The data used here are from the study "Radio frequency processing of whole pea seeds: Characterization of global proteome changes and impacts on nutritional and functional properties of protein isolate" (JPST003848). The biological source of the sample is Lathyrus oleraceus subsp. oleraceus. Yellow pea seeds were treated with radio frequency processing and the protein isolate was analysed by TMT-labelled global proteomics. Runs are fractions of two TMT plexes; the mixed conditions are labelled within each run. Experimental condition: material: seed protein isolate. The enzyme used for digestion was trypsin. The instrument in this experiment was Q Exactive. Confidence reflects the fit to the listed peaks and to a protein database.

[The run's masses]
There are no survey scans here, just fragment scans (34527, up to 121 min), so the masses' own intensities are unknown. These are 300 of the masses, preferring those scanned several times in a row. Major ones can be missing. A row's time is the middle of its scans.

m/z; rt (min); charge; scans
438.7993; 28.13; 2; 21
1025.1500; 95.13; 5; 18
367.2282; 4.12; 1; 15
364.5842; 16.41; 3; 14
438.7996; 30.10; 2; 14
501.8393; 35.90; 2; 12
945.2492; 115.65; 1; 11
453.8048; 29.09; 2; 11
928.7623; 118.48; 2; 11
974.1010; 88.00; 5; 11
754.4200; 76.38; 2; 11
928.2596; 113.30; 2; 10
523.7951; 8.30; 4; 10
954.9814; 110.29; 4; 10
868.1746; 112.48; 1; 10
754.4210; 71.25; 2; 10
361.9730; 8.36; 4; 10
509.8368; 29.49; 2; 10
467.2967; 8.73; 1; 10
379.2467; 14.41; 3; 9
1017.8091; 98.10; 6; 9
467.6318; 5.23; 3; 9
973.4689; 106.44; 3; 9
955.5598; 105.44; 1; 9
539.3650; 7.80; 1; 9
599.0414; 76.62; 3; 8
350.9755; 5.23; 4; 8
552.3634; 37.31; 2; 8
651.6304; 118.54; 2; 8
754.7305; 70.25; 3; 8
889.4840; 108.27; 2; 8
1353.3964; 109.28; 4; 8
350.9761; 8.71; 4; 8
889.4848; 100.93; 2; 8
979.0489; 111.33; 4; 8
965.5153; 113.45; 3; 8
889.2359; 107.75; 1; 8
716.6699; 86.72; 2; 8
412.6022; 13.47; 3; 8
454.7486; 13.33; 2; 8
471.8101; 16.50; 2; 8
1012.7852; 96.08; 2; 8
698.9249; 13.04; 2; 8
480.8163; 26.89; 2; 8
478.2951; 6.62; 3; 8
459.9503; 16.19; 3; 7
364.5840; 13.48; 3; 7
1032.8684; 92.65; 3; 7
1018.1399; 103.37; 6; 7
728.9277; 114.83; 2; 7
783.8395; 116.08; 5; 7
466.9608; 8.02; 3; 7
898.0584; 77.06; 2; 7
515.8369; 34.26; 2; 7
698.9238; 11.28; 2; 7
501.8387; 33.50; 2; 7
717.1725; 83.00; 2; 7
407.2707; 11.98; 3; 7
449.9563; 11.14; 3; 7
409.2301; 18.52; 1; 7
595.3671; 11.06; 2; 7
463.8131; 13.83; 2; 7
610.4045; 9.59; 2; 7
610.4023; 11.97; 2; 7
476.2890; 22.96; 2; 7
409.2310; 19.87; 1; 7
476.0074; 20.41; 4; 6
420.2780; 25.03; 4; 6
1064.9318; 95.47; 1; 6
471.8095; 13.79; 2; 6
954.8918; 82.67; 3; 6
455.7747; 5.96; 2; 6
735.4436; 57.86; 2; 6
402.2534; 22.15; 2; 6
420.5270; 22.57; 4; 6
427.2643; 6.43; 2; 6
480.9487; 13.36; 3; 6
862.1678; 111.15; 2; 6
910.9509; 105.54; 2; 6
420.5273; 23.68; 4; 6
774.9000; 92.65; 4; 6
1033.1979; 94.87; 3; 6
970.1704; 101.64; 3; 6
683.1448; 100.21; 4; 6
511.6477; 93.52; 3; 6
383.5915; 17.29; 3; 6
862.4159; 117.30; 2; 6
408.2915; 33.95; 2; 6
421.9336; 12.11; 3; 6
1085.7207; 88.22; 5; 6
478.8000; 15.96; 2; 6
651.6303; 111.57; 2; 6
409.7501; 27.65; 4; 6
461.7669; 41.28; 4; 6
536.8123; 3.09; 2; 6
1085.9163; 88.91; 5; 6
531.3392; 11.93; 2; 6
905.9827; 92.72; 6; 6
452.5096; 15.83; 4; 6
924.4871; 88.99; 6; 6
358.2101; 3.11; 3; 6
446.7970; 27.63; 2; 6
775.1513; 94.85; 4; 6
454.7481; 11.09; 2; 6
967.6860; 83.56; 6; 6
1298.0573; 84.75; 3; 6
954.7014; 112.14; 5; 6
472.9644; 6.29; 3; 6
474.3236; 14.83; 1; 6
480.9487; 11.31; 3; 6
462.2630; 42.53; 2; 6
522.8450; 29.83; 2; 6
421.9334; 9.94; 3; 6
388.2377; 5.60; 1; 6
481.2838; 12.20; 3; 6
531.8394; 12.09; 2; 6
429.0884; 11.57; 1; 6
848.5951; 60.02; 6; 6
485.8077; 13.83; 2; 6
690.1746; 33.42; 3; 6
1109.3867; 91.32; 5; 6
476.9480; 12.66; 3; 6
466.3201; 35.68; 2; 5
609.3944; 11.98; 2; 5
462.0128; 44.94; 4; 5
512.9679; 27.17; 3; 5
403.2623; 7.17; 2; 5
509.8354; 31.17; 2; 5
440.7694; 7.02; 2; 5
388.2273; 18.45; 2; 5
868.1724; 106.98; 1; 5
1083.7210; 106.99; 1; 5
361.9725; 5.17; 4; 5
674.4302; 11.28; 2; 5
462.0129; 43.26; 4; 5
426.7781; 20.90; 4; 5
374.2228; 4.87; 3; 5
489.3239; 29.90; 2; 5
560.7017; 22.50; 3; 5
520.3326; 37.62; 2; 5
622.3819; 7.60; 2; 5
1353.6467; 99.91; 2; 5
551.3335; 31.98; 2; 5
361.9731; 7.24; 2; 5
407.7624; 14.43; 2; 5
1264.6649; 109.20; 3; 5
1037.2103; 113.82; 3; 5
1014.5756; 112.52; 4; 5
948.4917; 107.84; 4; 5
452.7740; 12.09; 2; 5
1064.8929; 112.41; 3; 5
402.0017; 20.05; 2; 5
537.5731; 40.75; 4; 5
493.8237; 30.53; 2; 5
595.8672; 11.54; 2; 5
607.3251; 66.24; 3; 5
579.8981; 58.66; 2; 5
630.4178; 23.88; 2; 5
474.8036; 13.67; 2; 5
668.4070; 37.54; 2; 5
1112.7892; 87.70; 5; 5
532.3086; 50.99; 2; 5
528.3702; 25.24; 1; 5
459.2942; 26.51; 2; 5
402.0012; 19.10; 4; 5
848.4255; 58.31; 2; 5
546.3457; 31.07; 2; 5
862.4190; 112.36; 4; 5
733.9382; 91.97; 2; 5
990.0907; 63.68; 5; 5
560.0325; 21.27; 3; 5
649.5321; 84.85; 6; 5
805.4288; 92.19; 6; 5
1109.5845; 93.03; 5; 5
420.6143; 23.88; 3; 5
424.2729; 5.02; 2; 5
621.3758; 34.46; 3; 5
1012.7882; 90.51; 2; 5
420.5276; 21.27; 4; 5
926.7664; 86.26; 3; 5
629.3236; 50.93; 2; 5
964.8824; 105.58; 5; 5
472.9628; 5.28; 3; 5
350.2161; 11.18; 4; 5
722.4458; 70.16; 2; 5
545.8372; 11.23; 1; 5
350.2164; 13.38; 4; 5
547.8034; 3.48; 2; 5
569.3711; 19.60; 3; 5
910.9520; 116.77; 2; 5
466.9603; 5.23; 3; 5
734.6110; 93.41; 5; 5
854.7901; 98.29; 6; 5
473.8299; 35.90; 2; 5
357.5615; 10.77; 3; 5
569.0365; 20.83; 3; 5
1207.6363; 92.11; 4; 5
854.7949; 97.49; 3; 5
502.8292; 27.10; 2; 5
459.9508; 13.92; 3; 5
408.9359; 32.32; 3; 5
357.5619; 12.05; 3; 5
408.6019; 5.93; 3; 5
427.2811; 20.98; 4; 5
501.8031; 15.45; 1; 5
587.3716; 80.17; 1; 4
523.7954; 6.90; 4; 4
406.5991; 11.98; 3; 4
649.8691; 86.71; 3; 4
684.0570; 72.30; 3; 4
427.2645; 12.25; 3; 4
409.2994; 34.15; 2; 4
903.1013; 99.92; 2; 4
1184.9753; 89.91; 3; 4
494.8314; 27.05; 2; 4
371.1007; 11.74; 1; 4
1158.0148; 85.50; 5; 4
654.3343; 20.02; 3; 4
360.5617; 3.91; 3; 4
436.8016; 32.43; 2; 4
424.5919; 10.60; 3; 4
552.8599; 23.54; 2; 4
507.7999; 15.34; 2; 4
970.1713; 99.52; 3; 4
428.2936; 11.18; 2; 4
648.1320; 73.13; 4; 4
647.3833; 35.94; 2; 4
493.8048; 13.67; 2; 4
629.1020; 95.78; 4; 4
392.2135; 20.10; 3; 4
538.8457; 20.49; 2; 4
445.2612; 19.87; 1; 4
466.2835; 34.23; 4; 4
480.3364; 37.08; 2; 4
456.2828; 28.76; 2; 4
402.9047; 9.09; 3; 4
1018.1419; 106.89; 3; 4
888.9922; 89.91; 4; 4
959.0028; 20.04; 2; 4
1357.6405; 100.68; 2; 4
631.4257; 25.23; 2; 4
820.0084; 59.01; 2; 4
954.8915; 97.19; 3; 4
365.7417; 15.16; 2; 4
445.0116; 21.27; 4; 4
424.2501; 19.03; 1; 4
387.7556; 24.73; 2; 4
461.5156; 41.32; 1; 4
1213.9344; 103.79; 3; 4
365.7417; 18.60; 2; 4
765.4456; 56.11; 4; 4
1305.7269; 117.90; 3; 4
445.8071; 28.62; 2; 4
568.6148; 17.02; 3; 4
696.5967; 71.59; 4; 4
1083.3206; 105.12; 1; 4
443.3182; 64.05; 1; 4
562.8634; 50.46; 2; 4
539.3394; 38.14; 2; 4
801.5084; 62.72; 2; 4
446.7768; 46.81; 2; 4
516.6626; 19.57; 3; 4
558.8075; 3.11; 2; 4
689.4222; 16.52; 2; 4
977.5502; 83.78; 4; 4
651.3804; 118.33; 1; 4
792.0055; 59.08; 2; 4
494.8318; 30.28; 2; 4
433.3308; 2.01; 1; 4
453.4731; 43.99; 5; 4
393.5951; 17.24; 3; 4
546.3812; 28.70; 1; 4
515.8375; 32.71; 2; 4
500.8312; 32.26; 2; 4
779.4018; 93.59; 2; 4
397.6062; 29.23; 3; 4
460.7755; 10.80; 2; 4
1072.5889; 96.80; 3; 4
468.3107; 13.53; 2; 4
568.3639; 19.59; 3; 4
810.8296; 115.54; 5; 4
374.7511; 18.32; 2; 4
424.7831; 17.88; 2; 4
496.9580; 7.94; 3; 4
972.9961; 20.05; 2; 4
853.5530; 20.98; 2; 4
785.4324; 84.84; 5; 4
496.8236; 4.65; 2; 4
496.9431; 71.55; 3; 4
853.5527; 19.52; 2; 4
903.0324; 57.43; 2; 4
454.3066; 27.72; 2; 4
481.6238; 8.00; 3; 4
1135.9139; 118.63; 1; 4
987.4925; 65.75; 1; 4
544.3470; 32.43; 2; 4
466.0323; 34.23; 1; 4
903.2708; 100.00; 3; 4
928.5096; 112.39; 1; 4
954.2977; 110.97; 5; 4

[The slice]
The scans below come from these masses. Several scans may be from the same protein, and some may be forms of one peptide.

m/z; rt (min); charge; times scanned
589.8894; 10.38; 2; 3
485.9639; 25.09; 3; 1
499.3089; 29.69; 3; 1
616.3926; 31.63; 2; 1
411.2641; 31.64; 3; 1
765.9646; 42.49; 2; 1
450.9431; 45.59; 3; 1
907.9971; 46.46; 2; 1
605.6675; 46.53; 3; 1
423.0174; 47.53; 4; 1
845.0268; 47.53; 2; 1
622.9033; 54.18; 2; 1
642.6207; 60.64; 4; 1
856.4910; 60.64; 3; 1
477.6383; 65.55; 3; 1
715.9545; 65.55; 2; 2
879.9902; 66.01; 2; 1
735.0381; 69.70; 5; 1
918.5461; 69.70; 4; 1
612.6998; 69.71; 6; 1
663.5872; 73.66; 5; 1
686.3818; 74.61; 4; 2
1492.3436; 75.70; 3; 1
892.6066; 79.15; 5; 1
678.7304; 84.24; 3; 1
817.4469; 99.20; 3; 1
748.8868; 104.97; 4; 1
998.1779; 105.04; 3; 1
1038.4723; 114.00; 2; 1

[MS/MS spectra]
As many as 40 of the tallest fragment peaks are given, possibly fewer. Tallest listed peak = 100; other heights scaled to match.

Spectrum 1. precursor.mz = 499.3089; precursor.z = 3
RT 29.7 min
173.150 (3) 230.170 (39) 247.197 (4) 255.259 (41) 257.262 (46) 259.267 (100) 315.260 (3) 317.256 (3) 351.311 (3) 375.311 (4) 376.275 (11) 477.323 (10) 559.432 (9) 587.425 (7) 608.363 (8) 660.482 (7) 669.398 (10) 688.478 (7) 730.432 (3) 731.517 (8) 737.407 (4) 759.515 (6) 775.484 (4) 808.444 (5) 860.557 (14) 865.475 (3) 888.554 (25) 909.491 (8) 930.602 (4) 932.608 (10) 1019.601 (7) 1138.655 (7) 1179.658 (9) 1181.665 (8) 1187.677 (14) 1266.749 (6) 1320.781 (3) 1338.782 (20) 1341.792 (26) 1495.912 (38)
Peak assignments:
y1: 376.275
y2: 477.323
y3: 608.363
y4: 737.407
y5: 808.444
y6: 909.491
b1: 587.425
b2: 688.478
b3: 759.515
b4: 888.554
b5: 1019.601
a1: 559.432
a2: 660.482
a3: 731.517
a4: 860.557
prec: 1495.912
intact tag: 230.170
Assignment: [+229.1629]-K[+229.1629]TAEMTK[+229.1629]
Posterior probability: 0.99

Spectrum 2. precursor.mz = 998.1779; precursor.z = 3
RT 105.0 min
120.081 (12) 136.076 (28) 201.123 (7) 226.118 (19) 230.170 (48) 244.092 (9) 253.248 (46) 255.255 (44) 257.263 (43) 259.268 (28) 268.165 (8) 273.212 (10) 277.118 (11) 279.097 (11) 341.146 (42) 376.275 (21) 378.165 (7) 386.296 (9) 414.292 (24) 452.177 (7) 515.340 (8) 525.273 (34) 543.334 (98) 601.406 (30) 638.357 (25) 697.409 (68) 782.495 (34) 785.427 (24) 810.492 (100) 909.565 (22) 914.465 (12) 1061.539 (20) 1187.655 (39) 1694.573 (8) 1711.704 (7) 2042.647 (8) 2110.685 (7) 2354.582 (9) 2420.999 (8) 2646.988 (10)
Peak assignments:
y1: 376.275
y2: 525.273
y3: 638.357
y4: 785.427
y5: 914.465
y6: 1061.539
b2: 414.292
b3: 543.334
b5: 697.409
b6: 810.492
b7: 909.565
b9: 1187.655
a1: 273.212
a2: 386.296
a3: 515.340
a6: 782.495
internal QP: 226.118
internal QD: 244.092
internal PGL: 268.165
internal FE: 277.118
internal YD: 279.097
internal PQD: 341.146
internal VYD: 378.165
Imm-F: 120.081
Imm-Y: 136.076
intact tag: 230.170
Assignment: [+229.1629]-ALEPGLVYDIQPQDYFEFLC[+45.9877]K[+229.1629]
Posterior probability: 0.90

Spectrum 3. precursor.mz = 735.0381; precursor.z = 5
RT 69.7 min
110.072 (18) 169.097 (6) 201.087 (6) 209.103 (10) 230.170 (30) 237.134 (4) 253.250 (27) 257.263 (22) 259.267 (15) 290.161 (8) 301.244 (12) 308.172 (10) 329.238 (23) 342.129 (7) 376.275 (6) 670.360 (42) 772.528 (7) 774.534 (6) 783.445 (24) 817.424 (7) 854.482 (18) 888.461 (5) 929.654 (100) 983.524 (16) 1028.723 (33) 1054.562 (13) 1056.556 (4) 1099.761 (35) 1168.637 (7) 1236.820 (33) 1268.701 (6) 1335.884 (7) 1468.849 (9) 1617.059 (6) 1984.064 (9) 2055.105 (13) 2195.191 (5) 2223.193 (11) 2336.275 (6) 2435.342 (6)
Peak assignments:
y1: 376.275
y4: 929.654
y5: 1028.723
y6: 1099.761
y7: 1236.820
y8: 1335.884
y11: 1617.059
b1: 329.238
b4: 670.360
b5: 783.445
b6: 854.482
b7: 983.524
b8: 1054.562
b10: 1268.701
b14: 1984.064
b15: 2055.105
b17: 2223.193
b18: 2336.275
b18^2: 1168.637
b19: 2435.342
a1: 301.244
a17: 2195.191
internal AP: 169.097
internal AE: 201.087
internal HA: 209.103
internal VH: 237.134
internal VHA: 308.172
internal PED: 342.129
Imm-H: 110.072
intact tag: 230.170
Assignment: [+229.1629]-VPEDLAEAITDNK[+229.1629]EAPAIVHAVPVK[+229.1629]K[+229.1629]
Posterior probability: 0.99

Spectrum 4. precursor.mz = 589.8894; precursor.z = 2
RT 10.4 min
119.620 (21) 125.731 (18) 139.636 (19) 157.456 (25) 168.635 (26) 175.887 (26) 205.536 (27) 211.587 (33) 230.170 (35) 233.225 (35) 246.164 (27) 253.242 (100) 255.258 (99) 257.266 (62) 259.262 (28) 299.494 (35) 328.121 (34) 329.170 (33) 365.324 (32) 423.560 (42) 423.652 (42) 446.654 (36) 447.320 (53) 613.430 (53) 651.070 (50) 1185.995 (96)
Peak assignments: no assignments
Assignment: no peptide assigned

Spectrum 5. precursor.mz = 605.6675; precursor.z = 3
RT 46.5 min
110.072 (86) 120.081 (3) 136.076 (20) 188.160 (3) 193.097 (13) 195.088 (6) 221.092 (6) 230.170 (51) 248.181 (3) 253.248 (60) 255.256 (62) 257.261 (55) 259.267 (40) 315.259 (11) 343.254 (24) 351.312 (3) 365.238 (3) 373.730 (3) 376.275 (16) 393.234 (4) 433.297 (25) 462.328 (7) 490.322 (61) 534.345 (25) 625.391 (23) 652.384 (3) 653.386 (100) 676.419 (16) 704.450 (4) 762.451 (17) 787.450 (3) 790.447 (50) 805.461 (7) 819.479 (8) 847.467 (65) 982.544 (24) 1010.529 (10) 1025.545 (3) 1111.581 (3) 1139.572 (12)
Peak assignments:
y1: 376.275
y2: 433.297
y3: 534.345
y5: 676.419
y6: 805.461
y8: 1025.545
b1: 343.254
b2: 490.322
b3: 653.386
b4: 790.447
b5: 847.467
b6: 1010.529
b7: 1139.572
y6-H2O: 787.450
a1: 315.259
a2: 462.328
a3: 625.391
a4: 762.451
a7: 1111.581
internal GY-CO: 193.097
internal HG: 195.088
internal GY: 221.092
Imm-H: 110.072
Imm-F: 120.081
Imm-Y: 136.076
intact tag: 230.170
Assignment: [+229.1629]-IFYHGYEAATGK[+229.1629]
Posterior probability: 0.99

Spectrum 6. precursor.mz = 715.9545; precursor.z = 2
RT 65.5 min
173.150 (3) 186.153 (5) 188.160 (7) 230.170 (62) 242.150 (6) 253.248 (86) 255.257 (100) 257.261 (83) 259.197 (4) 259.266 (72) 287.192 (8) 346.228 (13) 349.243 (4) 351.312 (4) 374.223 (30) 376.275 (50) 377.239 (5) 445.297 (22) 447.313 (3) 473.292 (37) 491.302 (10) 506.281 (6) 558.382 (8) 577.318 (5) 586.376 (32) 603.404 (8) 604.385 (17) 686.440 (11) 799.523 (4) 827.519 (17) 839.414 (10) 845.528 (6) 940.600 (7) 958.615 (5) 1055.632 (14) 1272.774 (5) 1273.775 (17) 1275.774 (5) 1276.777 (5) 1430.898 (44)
Peak assignments:
y1: 376.275
y2: 491.302
y3: 604.385
y5: 845.528
y6: 958.615
b1: 287.192
b2: 374.223
b3: 473.292
b4: 586.376
b6: 827.519
b7: 940.600
b8: 1055.632
a1: 259.197
a2: 346.228
a3: 445.297
a4: 558.382
a6: 799.523
prec: 1430.898
intact tag: 230.170
Assignment: [+229.1629]-GSVLQILDK[+229.1629]
Posterior probability: 0.99

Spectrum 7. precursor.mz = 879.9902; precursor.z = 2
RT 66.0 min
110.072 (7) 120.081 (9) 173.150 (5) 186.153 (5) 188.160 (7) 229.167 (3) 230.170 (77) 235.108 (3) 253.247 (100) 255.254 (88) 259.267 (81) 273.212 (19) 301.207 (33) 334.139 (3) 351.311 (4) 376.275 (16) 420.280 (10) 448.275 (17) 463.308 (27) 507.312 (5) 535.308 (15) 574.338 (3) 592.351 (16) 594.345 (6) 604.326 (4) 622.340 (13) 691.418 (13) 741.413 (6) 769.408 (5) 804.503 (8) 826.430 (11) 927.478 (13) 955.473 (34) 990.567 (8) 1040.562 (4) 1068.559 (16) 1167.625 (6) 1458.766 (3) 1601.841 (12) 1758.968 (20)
Peak assignments:
y1: 376.275
y2: 463.308
y3: 592.351
y4: 691.418
y5: 804.503
y7: 990.567
y11: 1458.766
b1: 301.207
b2: 448.275
b3: 535.308
b4: 622.340
b5: 769.408
b6: 826.430
b7: 955.473
b8: 1068.559
b9: 1167.625
y3-H2O: 574.338
b4-H2O: 604.326
a1: 273.212
a2: 420.280
a3: 507.312
a4: 594.345
a5: 741.413
a7: 927.478
a8: 1040.562
prec: 1758.968
internal FGE: 334.139
Imm-F: 120.081
intact tag: 230.170
Assignment: [+229.1629]-AFSSFGEIVESK[+229.1629]
Posterior probability: 0.99

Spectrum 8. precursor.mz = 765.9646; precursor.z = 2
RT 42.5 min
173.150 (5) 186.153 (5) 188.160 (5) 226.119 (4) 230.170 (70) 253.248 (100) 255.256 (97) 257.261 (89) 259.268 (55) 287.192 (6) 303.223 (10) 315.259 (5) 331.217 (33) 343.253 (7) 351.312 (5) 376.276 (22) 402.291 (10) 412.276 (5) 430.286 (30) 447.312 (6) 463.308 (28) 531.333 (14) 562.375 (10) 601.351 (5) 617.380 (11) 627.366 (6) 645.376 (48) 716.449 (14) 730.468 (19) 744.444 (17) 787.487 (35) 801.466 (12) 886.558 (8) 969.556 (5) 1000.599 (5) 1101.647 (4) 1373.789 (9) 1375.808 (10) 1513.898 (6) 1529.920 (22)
Peak assignments:
y1: 376.276
y2: 463.308
y3: 562.375
y5: 730.468
y6: 787.487
y7: 886.558
y8: 1000.599
y9: 1101.647
b1: 331.217
b2: 430.286
b3: 531.333
b4: 645.376
b5: 744.444
b6: 801.466
b8: 969.556
b2-H2O: 412.276
b4-H2O: 627.366
a1: 303.223
a2: 402.291
a4: 617.380
a5: 716.449
internal GPA: 226.119
intact tag: 230.170
Assignment: [+229.1629]-TVTNVGPAVSK[+229.1629]
Posterior probability: 0.99

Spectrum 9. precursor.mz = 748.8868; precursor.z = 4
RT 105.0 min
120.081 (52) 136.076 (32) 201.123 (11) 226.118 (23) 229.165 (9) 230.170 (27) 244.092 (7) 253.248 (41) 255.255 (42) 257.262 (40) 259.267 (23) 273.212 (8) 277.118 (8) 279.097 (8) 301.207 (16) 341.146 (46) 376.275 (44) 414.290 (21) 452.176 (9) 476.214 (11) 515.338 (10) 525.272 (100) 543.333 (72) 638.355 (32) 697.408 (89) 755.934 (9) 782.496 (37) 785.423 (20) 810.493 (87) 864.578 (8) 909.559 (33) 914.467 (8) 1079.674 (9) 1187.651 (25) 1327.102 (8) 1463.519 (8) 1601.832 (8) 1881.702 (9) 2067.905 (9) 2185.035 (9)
The same neutral mass as scan 2, at another charge and at about the same time. The peaks in common include scan 2's b6, b7, b9, y1, y2, y3, y4 and y5.
Peak assignments:
y1: 376.275
y2: 525.272
y3: 638.355
y4: 785.423
y5: 914.467
b1: 301.207
b2: 414.290
b3: 543.333
b5: 697.408
b6: 810.493
b7: 909.559
b9: 1187.651
a1: 273.212
a3: 515.338
a6: 782.496
internal QP: 226.118
internal QD: 244.092
internal FE: 277.118
internal YD: 279.097
internal PQD: 341.146
Imm-F: 120.081
Imm-Y: 136.076
intact tag: 230.170
Assignment: [+229.1629]-ALEPGLVYDIQPQDYFEFLC[+45.9877]K[+229.1629]
Posterior probability: 0.90

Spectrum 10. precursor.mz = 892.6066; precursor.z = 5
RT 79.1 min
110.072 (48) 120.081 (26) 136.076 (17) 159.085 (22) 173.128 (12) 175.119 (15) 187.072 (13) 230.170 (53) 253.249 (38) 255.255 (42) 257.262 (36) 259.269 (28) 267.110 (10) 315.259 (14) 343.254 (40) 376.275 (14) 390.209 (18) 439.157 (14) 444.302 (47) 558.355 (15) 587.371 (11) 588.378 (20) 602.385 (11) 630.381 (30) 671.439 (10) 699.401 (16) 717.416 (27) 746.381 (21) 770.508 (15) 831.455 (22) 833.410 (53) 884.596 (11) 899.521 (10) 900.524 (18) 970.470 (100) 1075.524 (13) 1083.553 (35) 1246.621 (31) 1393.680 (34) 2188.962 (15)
Peak assignments:
y1: 175.119
y3: 390.209
y6: 746.381
y7: 833.410
y8: 970.470
y9: 1083.553
y10: 1246.621
y11: 1393.680
b1: 343.254
b2: 444.302
b3: 630.381
b4: 717.416
b5: 831.455
b7: 1075.524
b18: 2188.962
b4-H2O: 699.401
a1: 315.259
a3: 602.385
internal EG: 187.072
internal HE: 267.110
internal HEGD: 439.157
Imm-H: 110.072
Imm-F: 120.081
Imm-Y: 136.076
intact tag: 230.170
Assignment: [+229.1629]-LTWSNEDGTGTMDIHEGDVC[+45.9877]SLGEGSVFYIHSNLESQR
Posterior probability: 0.90

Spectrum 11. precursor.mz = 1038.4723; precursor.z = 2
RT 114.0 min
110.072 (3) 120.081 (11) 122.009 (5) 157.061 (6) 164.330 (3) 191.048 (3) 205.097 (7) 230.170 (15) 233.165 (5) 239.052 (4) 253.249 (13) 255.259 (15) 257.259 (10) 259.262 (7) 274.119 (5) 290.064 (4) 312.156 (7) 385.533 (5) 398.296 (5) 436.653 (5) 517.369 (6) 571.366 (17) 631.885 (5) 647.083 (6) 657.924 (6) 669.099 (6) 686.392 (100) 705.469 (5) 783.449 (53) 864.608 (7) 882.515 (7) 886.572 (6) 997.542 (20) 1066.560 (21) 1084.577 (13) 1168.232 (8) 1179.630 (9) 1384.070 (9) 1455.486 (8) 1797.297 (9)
Peak assignments:
y2: 239.052
b3: 571.366
b4: 686.392
b5: 783.449
b6: 882.515
b7: 997.542
b8: 1084.577
b8-H2O: 1066.560
internal FG: 205.097
internal DPV: 312.156
Imm-F: 120.081
intact tag: 230.170
Assignment: [+229.1629]-LLDDPVDSIIFGC[+45.9877]SSC[+45.9877]A
Posterior probability: 0.90

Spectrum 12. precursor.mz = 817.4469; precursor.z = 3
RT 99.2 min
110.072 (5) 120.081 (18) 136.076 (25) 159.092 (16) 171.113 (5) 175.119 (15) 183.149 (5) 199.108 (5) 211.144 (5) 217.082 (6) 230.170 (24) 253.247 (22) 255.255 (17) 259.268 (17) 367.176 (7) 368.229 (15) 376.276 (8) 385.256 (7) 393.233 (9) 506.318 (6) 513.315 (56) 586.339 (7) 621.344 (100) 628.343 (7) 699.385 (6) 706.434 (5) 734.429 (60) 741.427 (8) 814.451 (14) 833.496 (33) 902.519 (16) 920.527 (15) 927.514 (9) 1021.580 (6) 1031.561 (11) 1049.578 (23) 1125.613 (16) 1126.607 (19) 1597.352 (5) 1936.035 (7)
Peak assignments:
y1: 175.119
y3: 385.256
y5: 513.315
y6: 628.343
y7: 741.427
y8: 927.514
y10: 1125.613
b1: 393.233
b2: 506.318
b3: 621.344
b4: 734.429
b5: 833.496
b6: 920.527
b7: 1049.578
y3-NH3: 368.229
b6-H2O: 902.519
b7-H2O: 1031.561
a4: 706.434
a7: 1021.580
internal PT-CO: 171.113
internal PL-CO: 183.149
internal PT: 199.108
internal PL: 211.144
internal SE: 217.082
Imm-Y: 136.076
Imm-W: 159.092
intact tag: 230.170
y10 iso1: 1126.607
Assignment: [+229.1629]-YIDIVSELYPTWLDGAPLR
Posterior probability: 0.99

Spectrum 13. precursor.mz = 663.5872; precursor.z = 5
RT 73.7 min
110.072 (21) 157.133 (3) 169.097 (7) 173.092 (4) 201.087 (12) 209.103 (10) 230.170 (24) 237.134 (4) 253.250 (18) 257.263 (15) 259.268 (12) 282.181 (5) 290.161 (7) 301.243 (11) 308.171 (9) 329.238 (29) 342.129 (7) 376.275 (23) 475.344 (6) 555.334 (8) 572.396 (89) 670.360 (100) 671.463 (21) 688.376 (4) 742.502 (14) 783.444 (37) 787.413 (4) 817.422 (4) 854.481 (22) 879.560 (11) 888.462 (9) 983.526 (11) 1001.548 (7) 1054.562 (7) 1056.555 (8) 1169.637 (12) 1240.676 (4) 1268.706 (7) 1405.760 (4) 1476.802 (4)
Relative to scan 3, the neutral mass is about 357.25 Da lighter. Recurring here: that scan's b1, b4, b5, b6, b7, b8 and y1. Shifted by that mass: that scan's y4 to 572.396 (y3 here), y5 to 671.463 (y4 here), y6 to 742.502 (y5 here), y7 to 879.560 (y6 here).
Peak assignments:
y1: 376.275
y2: 475.344
y3: 572.396
y4: 671.463
y5: 742.502
y6: 879.560
b1: 329.238
b3: 555.334
b4: 670.360
b5: 783.444
b6: 854.481
b7: 983.526
b8: 1054.562
a1: 301.243
internal AP: 169.097
internal AE-CO: 173.092
internal AE: 201.087
internal HA: 209.103
internal VH: 237.134
internal PAI: 282.181
internal VHA: 308.171
internal PED: 342.129
Imm-H: 110.072
intact tag: 230.170
Assignment: [+229.1629]-VPEDLAEAITDNK[+229.1629]EAPAIVHAVPVK[+229.1629]
Posterior probability: 0.99

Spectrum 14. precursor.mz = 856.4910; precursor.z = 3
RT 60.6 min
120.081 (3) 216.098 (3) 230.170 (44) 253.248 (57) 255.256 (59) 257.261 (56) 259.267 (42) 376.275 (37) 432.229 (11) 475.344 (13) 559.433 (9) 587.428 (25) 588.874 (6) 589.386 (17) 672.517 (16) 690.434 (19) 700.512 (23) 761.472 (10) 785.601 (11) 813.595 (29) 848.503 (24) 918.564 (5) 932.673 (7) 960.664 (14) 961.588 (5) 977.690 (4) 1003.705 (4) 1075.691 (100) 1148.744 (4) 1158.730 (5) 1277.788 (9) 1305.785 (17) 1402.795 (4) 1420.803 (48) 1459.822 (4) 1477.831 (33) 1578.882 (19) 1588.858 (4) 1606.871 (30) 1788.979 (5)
Peak assignments:
y1: 376.275
y2: 475.344
y3: 589.386
y4: 690.434
y5: 761.472
y6: 848.503
y7: 961.588
b1: 587.428
b2: 700.512
b3: 813.595
b4: 960.664
b5: 1075.691
b6^2: 588.874
b7: 1305.785
b8: 1420.803
b9: 1477.831
b10: 1606.871
b6-H2O: 1158.730
b8-H2O: 1402.795
b9-H2O: 1459.822
b10-H2O: 1588.858
b12-H2O: 1788.979
a1: 559.433
a2: 672.517
a3: 785.601
a4: 932.673
a7: 1277.788
a10: 1578.882
internal TN: 216.098
Imm-F: 120.081
intact tag: 230.170
Assignment: [+229.1629]-K[+229.1629]ILFDTEDGEISATNVK[+229.1629]
Posterior probability: 0.99

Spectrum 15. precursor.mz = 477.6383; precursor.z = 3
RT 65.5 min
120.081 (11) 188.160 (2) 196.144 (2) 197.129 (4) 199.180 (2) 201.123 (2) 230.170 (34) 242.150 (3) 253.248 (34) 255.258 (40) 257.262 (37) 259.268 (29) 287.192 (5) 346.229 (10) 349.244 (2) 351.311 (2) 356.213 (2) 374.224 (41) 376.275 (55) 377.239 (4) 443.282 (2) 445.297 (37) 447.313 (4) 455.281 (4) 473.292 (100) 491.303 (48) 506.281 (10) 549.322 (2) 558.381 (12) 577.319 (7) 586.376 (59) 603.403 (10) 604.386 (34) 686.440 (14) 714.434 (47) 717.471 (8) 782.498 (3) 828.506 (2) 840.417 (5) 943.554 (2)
The same neutral mass as scan 6, at another charge and at about the same time. Shared peaks include scan 6's b1, b2, b3, b4, y1, y2 and y3.
Peak assignments:
y1: 376.275
y2: 491.303
y3: 604.386
y4: 717.471
b1: 287.192
b2: 374.224
b3: 473.292
b4: 586.376
b5: 714.434
y5-NH3: 828.506
b2-H2O: 356.213
b3-H2O: 455.281
a2: 346.229
a3: 445.297
a4: 558.381
a5: 686.440
internal LQ: 242.150
intact tag: 230.170
Assignment: [+229.1629]-GSVLQILDK[+229.1629]
Posterior probability: 0.99

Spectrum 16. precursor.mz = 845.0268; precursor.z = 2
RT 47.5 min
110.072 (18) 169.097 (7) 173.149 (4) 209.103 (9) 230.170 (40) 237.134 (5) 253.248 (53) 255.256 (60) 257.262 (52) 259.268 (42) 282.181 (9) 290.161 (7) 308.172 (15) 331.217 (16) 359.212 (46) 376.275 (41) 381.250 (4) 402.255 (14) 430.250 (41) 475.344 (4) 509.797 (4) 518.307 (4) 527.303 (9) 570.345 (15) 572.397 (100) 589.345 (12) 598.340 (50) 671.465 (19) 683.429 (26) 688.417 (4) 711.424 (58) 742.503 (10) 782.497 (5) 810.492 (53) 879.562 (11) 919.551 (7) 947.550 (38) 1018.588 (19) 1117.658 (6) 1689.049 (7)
Compared with scan 13, the neutral mass is about 1624.86 Da lighter. The peaks in common include scan 13's y1, y2, y3, y4, y5 and y6.
Peak assignments:
y1: 376.275
y2: 475.344
y3: 572.397
y4: 671.465
y5: 742.503
y6: 879.562
b1: 359.212
b2: 430.250
b3: 527.303
b4: 598.340
b5: 711.424
b6: 810.492
b7: 947.550
b8: 1018.588
b8^2: 509.797
b9: 1117.658
a1: 331.217
a2: 402.255
a4: 570.345
a5: 683.429
a6: 782.497
a7: 919.551
prec: 1689.049
internal AP: 169.097
internal HA: 209.103
internal VH: 237.134
internal PAI: 282.181
internal VHA: 308.172
internal PAIV: 381.250
internal PAIVH: 518.307
internal PAIVHA: 589.345
Imm-H: 110.072
intact tag: 230.170
Assignment: [+229.1629]-EAPAIVHAVPVK[+229.1629]
Posterior probability: 0.99

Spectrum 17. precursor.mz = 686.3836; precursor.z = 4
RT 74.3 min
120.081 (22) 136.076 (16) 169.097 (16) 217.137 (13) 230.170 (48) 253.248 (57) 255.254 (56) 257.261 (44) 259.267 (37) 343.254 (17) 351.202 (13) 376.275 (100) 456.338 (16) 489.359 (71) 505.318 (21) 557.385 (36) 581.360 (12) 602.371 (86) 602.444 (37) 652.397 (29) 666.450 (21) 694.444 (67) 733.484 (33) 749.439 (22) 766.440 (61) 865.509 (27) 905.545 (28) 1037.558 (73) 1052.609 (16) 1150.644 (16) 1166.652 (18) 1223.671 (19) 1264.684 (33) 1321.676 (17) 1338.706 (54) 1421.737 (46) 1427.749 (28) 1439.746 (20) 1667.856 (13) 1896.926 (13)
Peak assignments:
y1: 376.275
y2: 505.318
y3: 602.371
y4: 749.439
b3: 581.360
b4: 652.397
b5: 766.440
b6: 865.509
b8: 1037.558
b9: 1150.644
b10: 1264.684
b11: 1427.749
Imm-F: 120.081
Imm-Y: 136.076
intact tag: 230.170
Assignment: [+229.1629]-HTLANVGDLNYPAISVVFPEK[+229.1629]
Posterior probability: 0.99
Another precursor seems to contribute: [+229.1629]-IITHPNFNGNTLDNDIMLIK[+229.1629]/4 at m/z 686.13, with b2 456.338, y2 489.359, b3 557.385, y3 602.444, b4 694.444, y4 733.484, b6 905.545, b7 1052.609, b8 1166.652, b9 1223.671

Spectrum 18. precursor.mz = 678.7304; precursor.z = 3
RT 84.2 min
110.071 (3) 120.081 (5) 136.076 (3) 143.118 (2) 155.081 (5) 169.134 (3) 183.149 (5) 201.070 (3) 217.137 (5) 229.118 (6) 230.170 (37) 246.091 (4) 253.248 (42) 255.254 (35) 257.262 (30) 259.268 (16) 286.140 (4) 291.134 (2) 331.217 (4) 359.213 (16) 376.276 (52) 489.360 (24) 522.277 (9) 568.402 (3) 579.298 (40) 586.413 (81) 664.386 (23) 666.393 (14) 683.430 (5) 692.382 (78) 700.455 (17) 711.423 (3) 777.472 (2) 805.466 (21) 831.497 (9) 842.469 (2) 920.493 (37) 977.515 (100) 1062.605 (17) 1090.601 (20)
Peak assignments:
y1: 376.276
y2: 489.360
y3: 586.413
y4: 700.455
y5: 831.497
b1: 359.213
b2: 522.277
b3: 579.298
b4: 692.382
b5: 805.466
b6: 920.493
b7: 977.515
b8: 1090.601
y3-H2O: 568.402
y4-NH3: 683.430
a1: 331.217
a4: 664.386
a5: 777.472
a8: 1062.605
internal ID: 229.118
internal MN: 246.091
internal IDG: 286.140
Imm-Y: 136.076
intact tag: 230.170
Assignment: [+229.1629]-EYGLIDGIIMNPLK[+229.1629]
Posterior probability: 0.99

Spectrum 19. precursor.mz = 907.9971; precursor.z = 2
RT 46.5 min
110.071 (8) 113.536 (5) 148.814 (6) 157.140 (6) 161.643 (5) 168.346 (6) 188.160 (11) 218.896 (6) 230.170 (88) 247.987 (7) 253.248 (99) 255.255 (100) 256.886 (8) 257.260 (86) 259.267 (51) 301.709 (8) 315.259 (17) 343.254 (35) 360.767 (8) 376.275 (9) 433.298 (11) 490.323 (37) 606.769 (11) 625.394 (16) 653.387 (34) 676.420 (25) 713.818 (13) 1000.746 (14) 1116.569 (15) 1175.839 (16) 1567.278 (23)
Same neutral mass as scan 5, at another charge and at about the same time. Recurring here: that scan's b1, b2, b3, y1, y2 and y5.
Peak assignments:
y1: 376.275
y2: 433.298
y5: 676.420
b1: 343.254
b2: 490.323
b3: 653.387
a1: 315.259
a3: 625.394
Imm-H: 110.071
intact tag: 230.170
Assignment: [+229.1629]-IFYHGYEAATGK[+229.1629]
Posterior probability: 0.99

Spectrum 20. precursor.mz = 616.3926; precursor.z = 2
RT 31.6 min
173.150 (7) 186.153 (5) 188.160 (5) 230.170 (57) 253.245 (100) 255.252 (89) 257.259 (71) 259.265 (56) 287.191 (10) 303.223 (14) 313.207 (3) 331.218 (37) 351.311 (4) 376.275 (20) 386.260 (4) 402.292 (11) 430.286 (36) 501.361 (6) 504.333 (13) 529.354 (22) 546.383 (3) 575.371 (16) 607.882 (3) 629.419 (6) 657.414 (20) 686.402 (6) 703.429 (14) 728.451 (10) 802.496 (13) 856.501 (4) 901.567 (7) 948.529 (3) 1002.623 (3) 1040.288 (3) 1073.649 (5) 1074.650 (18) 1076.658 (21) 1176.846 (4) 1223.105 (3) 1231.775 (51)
Peak assignments:
y1: 376.275
y2: 504.333
y3: 575.371
y4: 703.429
y5: 802.496
y6: 901.567
b1: 331.218
b2: 430.286
b3: 529.354
b4: 657.414
b5: 728.451
b6: 856.501
y4-NH3: 686.402
a1: 303.223
a2: 402.292
a3: 501.361
a4: 629.419
prec-NH3^2: 607.882
prec: 1231.775
intact tag: 230.170
Assignment: [+229.1629]-TVVQAQK[+229.1629]
Posterior probability: 0.99

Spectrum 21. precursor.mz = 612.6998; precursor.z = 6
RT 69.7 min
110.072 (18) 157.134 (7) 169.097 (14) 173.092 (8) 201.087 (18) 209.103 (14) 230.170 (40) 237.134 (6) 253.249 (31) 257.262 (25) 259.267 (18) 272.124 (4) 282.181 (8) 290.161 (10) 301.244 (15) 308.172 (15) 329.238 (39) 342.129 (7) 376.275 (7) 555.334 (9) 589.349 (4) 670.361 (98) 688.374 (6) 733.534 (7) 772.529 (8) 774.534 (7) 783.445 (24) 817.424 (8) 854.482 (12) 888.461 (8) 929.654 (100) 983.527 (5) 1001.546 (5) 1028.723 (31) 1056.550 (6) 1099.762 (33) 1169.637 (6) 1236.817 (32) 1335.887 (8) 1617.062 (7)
The same neutral mass as scan 3, at another charge and at about the same time. The peaks in common include scan 3's b7, y1, y4, y5, y6, y7, y8 and y11.
Peak assignments:
y1: 376.275
y2: 733.534
y4: 929.654
y5: 1028.723
y6: 1099.762
y7: 1236.817
y8: 1335.887
y11: 1617.062
b1: 329.238
b3: 555.334
b4: 670.361
b5: 783.445
b6: 854.482
b7: 983.527
a1: 301.244
internal AP: 169.097
internal AE-CO: 173.092
internal AE: 201.087
internal HA: 209.103
internal VH: 237.134
internal AEA: 272.124
internal PAI: 282.181
internal VHA: 308.172
internal PED: 342.129
internal PAIVHA: 589.349
Imm-H: 110.072
intact tag: 230.170
Assignment: [+229.1629]-VPEDLAEAITDNK[+229.1629]EAPAIVHAVPVK[+229.1629]K[+229.1629]
Posterior probability: 0.99

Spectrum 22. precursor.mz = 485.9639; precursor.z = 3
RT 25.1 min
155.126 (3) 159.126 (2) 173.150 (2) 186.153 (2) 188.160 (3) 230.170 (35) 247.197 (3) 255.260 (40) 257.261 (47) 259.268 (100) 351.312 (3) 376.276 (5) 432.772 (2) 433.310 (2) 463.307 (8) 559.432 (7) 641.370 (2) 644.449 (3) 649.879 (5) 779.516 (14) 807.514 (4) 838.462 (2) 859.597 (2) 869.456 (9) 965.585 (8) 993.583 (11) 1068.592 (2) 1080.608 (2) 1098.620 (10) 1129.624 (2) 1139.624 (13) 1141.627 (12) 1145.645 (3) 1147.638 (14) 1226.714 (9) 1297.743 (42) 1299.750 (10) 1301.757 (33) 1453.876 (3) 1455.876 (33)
Peak assignments:
y1: 376.276
y2: 463.307
y6: 869.456
b2: 644.449
b3: 807.514
b4^2: 432.772
b5: 993.583
b6: 1080.608
a1: 559.432
a3: 779.516
a5: 965.585
prec: 1455.876
intact tag: 230.170
Assignment: [+229.1629]-K[+229.1629]GYGESK[+229.1629]
Posterior probability: 0.90

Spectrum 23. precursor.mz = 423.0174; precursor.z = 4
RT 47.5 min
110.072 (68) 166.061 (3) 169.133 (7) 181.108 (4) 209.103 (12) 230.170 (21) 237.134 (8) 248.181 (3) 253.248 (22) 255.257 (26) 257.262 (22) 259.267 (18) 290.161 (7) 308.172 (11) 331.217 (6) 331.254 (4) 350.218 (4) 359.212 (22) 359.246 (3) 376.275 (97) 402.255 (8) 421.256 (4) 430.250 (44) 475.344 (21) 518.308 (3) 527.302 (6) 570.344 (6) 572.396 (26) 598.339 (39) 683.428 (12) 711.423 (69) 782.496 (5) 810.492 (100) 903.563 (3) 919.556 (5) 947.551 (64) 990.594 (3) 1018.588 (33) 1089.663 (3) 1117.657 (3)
Same neutral mass as scan 16, in a different charge state and at about the same time. Recurring here: that scan's b5, b6, b7, b8, b9, y1, y2 and y3.
Peak assignments:
y1: 376.275
y2: 475.344
y3: 572.396
b1: 359.212
b2: 430.250
b3: 527.302
b4: 598.339
b5: 711.423
b6: 810.492
b7: 947.551
b8: 1018.588
b9: 1117.657
y1-NH3: 359.246
a1: 331.217
a2: 402.255
a4: 570.344
a5: 683.428
a6: 782.496
a7: 919.556
a8: 990.594
a9: 1089.663
internal HA-CO: 181.108
internal HA: 209.103
internal VH: 237.134
internal VHA: 308.172
internal IVH: 350.218
internal AIVH: 421.256
internal PAIVH: 518.308
Imm-H: 110.072
intact tag: 230.170
Assignment: [+229.1629]-EAPAIVHAVPVK[+229.1629]
Posterior probability: 0.99

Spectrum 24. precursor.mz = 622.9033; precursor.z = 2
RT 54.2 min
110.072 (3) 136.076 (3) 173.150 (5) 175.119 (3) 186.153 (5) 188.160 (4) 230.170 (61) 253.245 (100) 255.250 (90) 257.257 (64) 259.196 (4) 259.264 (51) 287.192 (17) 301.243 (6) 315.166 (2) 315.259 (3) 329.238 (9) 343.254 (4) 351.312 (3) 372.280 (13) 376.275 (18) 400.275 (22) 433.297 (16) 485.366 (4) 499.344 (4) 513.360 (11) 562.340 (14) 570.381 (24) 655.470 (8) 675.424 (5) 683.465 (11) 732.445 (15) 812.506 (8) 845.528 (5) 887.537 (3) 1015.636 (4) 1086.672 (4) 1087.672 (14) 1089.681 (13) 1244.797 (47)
Peak assignments:
y1: 376.275
y2: 433.297
y3: 562.340
y4: 675.424
y5: 732.445
y6: 845.528
b1: 287.192
b2: 400.275
b3: 513.360
b4: 570.381
b5: 683.465
b6: 812.506
a1: 259.196
a2: 372.280
a3: 485.366
a5: 655.470
prec: 1244.797
intact tag: 230.170
Assignment: [+229.1629]-GLLGIEGK[+229.1629]
Posterior probability: 0.99

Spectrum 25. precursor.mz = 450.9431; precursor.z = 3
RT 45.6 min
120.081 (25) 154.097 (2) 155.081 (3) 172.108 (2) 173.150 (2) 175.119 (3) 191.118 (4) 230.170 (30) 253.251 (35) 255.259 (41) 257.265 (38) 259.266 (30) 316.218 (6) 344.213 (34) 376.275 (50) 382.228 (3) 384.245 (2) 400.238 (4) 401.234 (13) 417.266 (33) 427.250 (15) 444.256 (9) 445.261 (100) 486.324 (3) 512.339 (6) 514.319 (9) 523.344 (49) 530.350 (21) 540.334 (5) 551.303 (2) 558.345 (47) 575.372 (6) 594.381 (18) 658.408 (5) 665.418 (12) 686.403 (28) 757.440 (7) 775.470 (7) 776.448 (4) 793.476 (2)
Peak assignments:
y1: 376.275
y2: 523.344
y3: 594.381
y4: 665.418
y5: 793.476
b1: 344.213
b2: 445.261
b3: 558.345
b4: 686.403
b5: 757.440
y5-NH3: 776.448
b2-H2O: 427.250
b3-H2O: 540.334
a1: 316.218
a2: 417.266
a3: 530.350
a4: 658.408
Imm-F: 120.081
intact tag: 230.170
Assignment: [+229.1629]-NTIQAAFK[+229.1629]
Posterior probability: 0.99

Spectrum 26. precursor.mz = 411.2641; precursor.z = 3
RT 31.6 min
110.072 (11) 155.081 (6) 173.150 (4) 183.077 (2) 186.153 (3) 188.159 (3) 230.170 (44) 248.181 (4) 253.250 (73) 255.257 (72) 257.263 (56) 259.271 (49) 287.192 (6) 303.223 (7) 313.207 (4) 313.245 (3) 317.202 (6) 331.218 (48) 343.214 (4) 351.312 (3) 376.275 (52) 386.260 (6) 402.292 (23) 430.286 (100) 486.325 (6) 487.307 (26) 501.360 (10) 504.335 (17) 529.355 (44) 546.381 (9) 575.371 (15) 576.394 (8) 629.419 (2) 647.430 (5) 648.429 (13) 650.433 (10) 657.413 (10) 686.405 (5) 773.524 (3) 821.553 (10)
Same neutral mass as scan 20, in a different charge state and at about the same time. Shared peaks include scan 20's b1, b2, b3, b4, y1, y2 and y3.
Peak assignments:
y1: 376.275
y2: 504.335
y3: 575.371
b1: 331.218
b2: 430.286
b3: 529.355
b4: 657.413
y2-H2O: 486.325
y2-NH3: 487.307
y4-NH3: 686.405
a1: 303.223
a2: 402.292
a3: 501.360
a4: 629.419
intact tag: 230.170
Assignment: [+229.1629]-TVVQAQK[+229.1629]
Posterior probability: 0.99

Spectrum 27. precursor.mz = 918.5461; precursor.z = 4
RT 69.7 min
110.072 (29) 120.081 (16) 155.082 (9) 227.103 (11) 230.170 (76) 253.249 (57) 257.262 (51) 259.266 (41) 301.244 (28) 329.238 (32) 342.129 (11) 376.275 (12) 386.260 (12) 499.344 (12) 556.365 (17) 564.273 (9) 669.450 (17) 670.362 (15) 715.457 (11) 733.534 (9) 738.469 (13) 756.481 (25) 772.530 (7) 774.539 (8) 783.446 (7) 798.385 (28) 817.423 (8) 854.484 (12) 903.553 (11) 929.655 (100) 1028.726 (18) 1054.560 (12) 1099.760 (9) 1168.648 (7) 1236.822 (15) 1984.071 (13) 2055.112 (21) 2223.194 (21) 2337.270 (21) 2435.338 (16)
Same neutral mass as scan 21, at another charge and at about the same time. Recurring here: scan 21's b5, b6, y1, y2, y4, y5, y6 and y7.
Peak assignments:
y1: 376.275
y2: 733.534
y4: 929.655
y5: 1028.726
y6: 1099.760
y7: 1236.822
b1: 329.238
b4: 670.362
b5: 783.446
b6: 854.484
b8: 1054.560
b14: 1984.071
b15: 2055.112
b17: 2223.194
b18^2: 1168.648
b19: 2435.338
a1: 301.244
internal PE: 227.103
internal PED: 342.129
Imm-H: 110.072
intact tag: 230.170
Assignment: [+229.1629]-VPEDLAEAITDNK[+229.1629]EAPAIVHAVPVK[+229.1629]K[+229.1629]
Posterior probability: 0.99

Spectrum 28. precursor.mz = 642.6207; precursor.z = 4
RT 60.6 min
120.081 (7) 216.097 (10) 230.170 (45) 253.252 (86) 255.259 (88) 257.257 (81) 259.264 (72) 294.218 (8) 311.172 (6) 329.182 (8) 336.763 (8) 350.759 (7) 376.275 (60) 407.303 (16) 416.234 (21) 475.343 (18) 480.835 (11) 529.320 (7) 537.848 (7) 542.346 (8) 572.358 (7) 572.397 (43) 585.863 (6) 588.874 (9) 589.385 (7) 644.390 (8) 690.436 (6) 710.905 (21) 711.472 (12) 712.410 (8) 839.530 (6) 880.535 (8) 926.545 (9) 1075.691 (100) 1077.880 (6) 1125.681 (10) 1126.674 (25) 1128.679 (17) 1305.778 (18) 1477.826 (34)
The same neutral mass as scan 14, at another charge and at about the same time. Recurring here: scan 14's b5, b6^2, b7, b9, y1, y2, y3 and y4.
Peak assignments:
y1: 376.275
y2: 475.343
y3: 589.385
y4: 690.436
b1^2: 294.218
b2^2: 350.759
b3^2: 407.303
b4^2: 480.835
b5: 1075.691
b6^2: 588.874
b7: 1305.778
b8^2: 710.905
b9: 1477.826
y3-NH3: 572.358
b7-H2O^2: 644.390
Imm-F: 120.081
intact tag: 230.170
Assignment: [+229.1629]-K[+229.1629]ILFDTEDGEISATNVK[+229.1629]
Posterior probability: 0.99

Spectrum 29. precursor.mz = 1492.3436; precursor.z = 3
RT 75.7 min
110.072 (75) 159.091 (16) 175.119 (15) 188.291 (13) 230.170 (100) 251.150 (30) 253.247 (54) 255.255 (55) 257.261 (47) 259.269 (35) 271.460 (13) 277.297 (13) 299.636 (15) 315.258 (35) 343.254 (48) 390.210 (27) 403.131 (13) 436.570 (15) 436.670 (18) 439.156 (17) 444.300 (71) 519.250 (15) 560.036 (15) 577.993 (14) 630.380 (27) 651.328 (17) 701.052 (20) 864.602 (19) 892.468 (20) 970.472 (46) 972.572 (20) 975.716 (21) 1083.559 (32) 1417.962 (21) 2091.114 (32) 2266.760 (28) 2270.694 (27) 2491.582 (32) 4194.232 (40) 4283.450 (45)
Against scan 10, the neutral mass is about 16.01 Da heavier. Shared peaks include that scan's b1, b2, b3, y1, y3, y8 and y9.
Peak assignments:
y1: 175.119
y3: 390.210
y4: 519.250
y8: 970.472
y9: 1083.559
b1: 343.254
b2: 444.300
b3: 630.380
a1: 315.258
internal HEGD: 439.156
Imm-H: 110.072
Imm-W: 159.091
intact tag: 230.170
Assignment: [+229.1629]-LTWSNEDGTGTM[+15.9949]DIHEGDVC[+45.9877]SLGEGSVFYIHSNLESQR
Posterior probability: 0.60
Runners-up: none of these [0.40]

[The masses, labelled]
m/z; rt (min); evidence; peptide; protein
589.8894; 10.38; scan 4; unlabelled; -
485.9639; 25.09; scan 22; [+229.1629]-K[+229.1629]GYGESK[+229.1629]; Uncharacterized protein (A0A9D5BQR4)
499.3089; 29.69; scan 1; [+229.1629]-K[+229.1629]TAEMTK[+229.1629]; Uncharacterized protein (A0A9D5BQR4)
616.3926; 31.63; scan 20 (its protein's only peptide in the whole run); [+229.1629]-TVVQAQK[+229.1629]; adenylate kinase (A0A9D5AS10) (rests on one peptide)
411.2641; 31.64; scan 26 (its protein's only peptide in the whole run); [+229.1629]-TVVQAQK[+229.1629]; adenylate kinase (A0A9D5AS10) (rests on one peptide)
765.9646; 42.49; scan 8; [+229.1629]-TVTNVGPAVSK[+229.1629]; Subtilisin-like protease SBT1.3 (A0A9D5AAG4)
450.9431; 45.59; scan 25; [+229.1629]-NTIQAAFK[+229.1629]; Cupin type-1 domain-containing protein (A0A9D5BCZ9)
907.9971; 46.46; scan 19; [+229.1629]-IFYHGYEAATGK[+229.1629]; Subtilisin-like protease SBT1.3 (A0A9D5AAG4)
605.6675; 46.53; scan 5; [+229.1629]-IFYHGYEAATGK[+229.1629]; Subtilisin-like protease SBT1.3 (A0A9D5AAG4)
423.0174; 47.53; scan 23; [+229.1629]-EAPAIVHAVPVK[+229.1629]; Cupin type-1 domain-containing protein (A0A9D5BCZ9)
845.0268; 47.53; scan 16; [+229.1629]-EAPAIVHAVPVK[+229.1629]; Cupin type-1 domain-containing protein (A0A9D5BCZ9)
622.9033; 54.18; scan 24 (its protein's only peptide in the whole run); [+229.1629]-GLLGIEGK[+229.1629]; NAD(P)H-dependent D-xylose reductase (XR) (A0A9D4YCJ8) (rests on one peptide)
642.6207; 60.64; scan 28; [+229.1629]-K[+229.1629]ILFDTEDGEISATNVK[+229.1629]; Cupin type-1 domain-containing protein (A0A9D5BCZ9)
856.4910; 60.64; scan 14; [+229.1629]-K[+229.1629]ILFDTEDGEISATNVK[+229.1629]; Cupin type-1 domain-containing protein (A0A9D5BCZ9)
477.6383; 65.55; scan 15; [+229.1629]-GSVLQILDK[+229.1629]; Cupin type-1 domain-containing protein (A0A9D5BCZ9)
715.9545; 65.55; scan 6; [+229.1629]-GSVLQILDK[+229.1629]; Cupin type-1 domain-containing protein (A0A9D5BCZ9)
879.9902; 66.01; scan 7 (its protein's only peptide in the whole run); [+229.1629]-AFSSFGEIVESK[+229.1629]; RRM domain-containing protein (A0A9D5AC37) (rests on one peptide)
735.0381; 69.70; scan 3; [+229.1629]-VPEDLAEAITDNK[+229.1629]EAPAIVHAVPVK[+229.1629]K[+229.1629]; Cupin type-1 domain-containing protein (A0A9D5BCZ9)
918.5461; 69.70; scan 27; [+229.1629]-VPEDLAEAITDNK[+229.1629]EAPAIVHAVPVK[+229.1629]K[+229.1629]; Cupin type-1 domain-containing protein (A0A9D5BCZ9)
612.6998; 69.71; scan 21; [+229.1629]-VPEDLAEAITDNK[+229.1629]EAPAIVHAVPVK[+229.1629]K[+229.1629]; Cupin type-1 domain-containing protein (A0A9D5BCZ9)
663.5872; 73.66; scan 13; [+229.1629]-VPEDLAEAITDNK[+229.1629]EAPAIVHAVPVK[+229.1629]; Cupin type-1 domain-containing protein (A0A9D5BCZ9)
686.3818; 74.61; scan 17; [+229.1629]-HTLANVGDLNYPAISVVFPEK[+229.1629]; Subtilisin-like protease SBT1.3 (A0A9D5AAG4)
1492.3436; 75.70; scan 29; [+229.1629]-LTWSNEDGTGTM[+15.9949]DIHEGDVC[+45.9877]SLGEGSVFYIHSNLESQR (uncertain); Cupin type-1 domain-containing protein (A0A9D5BCZ9), if the peptide is right
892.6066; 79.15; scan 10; [+229.1629]-LTWSNEDGTGTMDIHEGDVC[+45.9877]SLGEGSVFYIHSNLESQR; Cupin type-1 domain-containing protein (A0A9D5BCZ9)
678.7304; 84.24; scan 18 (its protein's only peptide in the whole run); [+229.1629]-EYGLIDGIIMNPLK[+229.1629]; ATP-dependent Clp protease proteolytic subunit (A0A9D5AB12) (rests on one peptide)
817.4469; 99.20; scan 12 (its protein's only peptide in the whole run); [+229.1629]-YIDIVSELYPTWLDGAPLR; Acyl-CoA-binding domain-containing protein 1 (A0A9D4WQ21) (rests on one peptide)
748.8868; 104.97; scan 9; [+229.1629]-ALEPGLVYDIQPQDYFEFLC[+45.9877]K[+229.1629]; Subtilisin-like protease SBT1.3 (A0A9D5AAG4)
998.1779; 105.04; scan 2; [+229.1629]-ALEPGLVYDIQPQDYFEFLC[+45.9877]K[+229.1629]; Subtilisin-like protease SBT1.3 (A0A9D5AAG4)
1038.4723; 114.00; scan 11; [+229.1629]-LLDDPVDSIIFGC[+45.9877]SSC[+45.9877]A; Cupin type-1 domain-containing protein (A0A9D5BCZ9)

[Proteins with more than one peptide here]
- Scans 1 and 22: 2 peptides of Uncharacterized protein (KIW84_015425, A0A9D5BQR4). These scans cover residues 253-259 and 337-343 of its 363 residues.
- Scans 2, 5, 8, 9, 17 and 19: 4 peptides of Subtilisin-like protease SBT1.3 (KIW84_065493, A0A9D5AAG4). These scans cover residues 205-216, 632-652, 673-693 and 704-714 of its 784 residues.
- Scans 3, 6, 10, 11, 13, 14, 15, 16, 21, 23, 25, 27 and 28: 8 peptides of Cupin type-1 domain-containing protein (KIW84_024656, A0A9D5BCZ9). These scans cover residues 53-69, 110-147, 184-217, 375-383 and 400-416 of its 822 residues. Scan 29 may belong here too.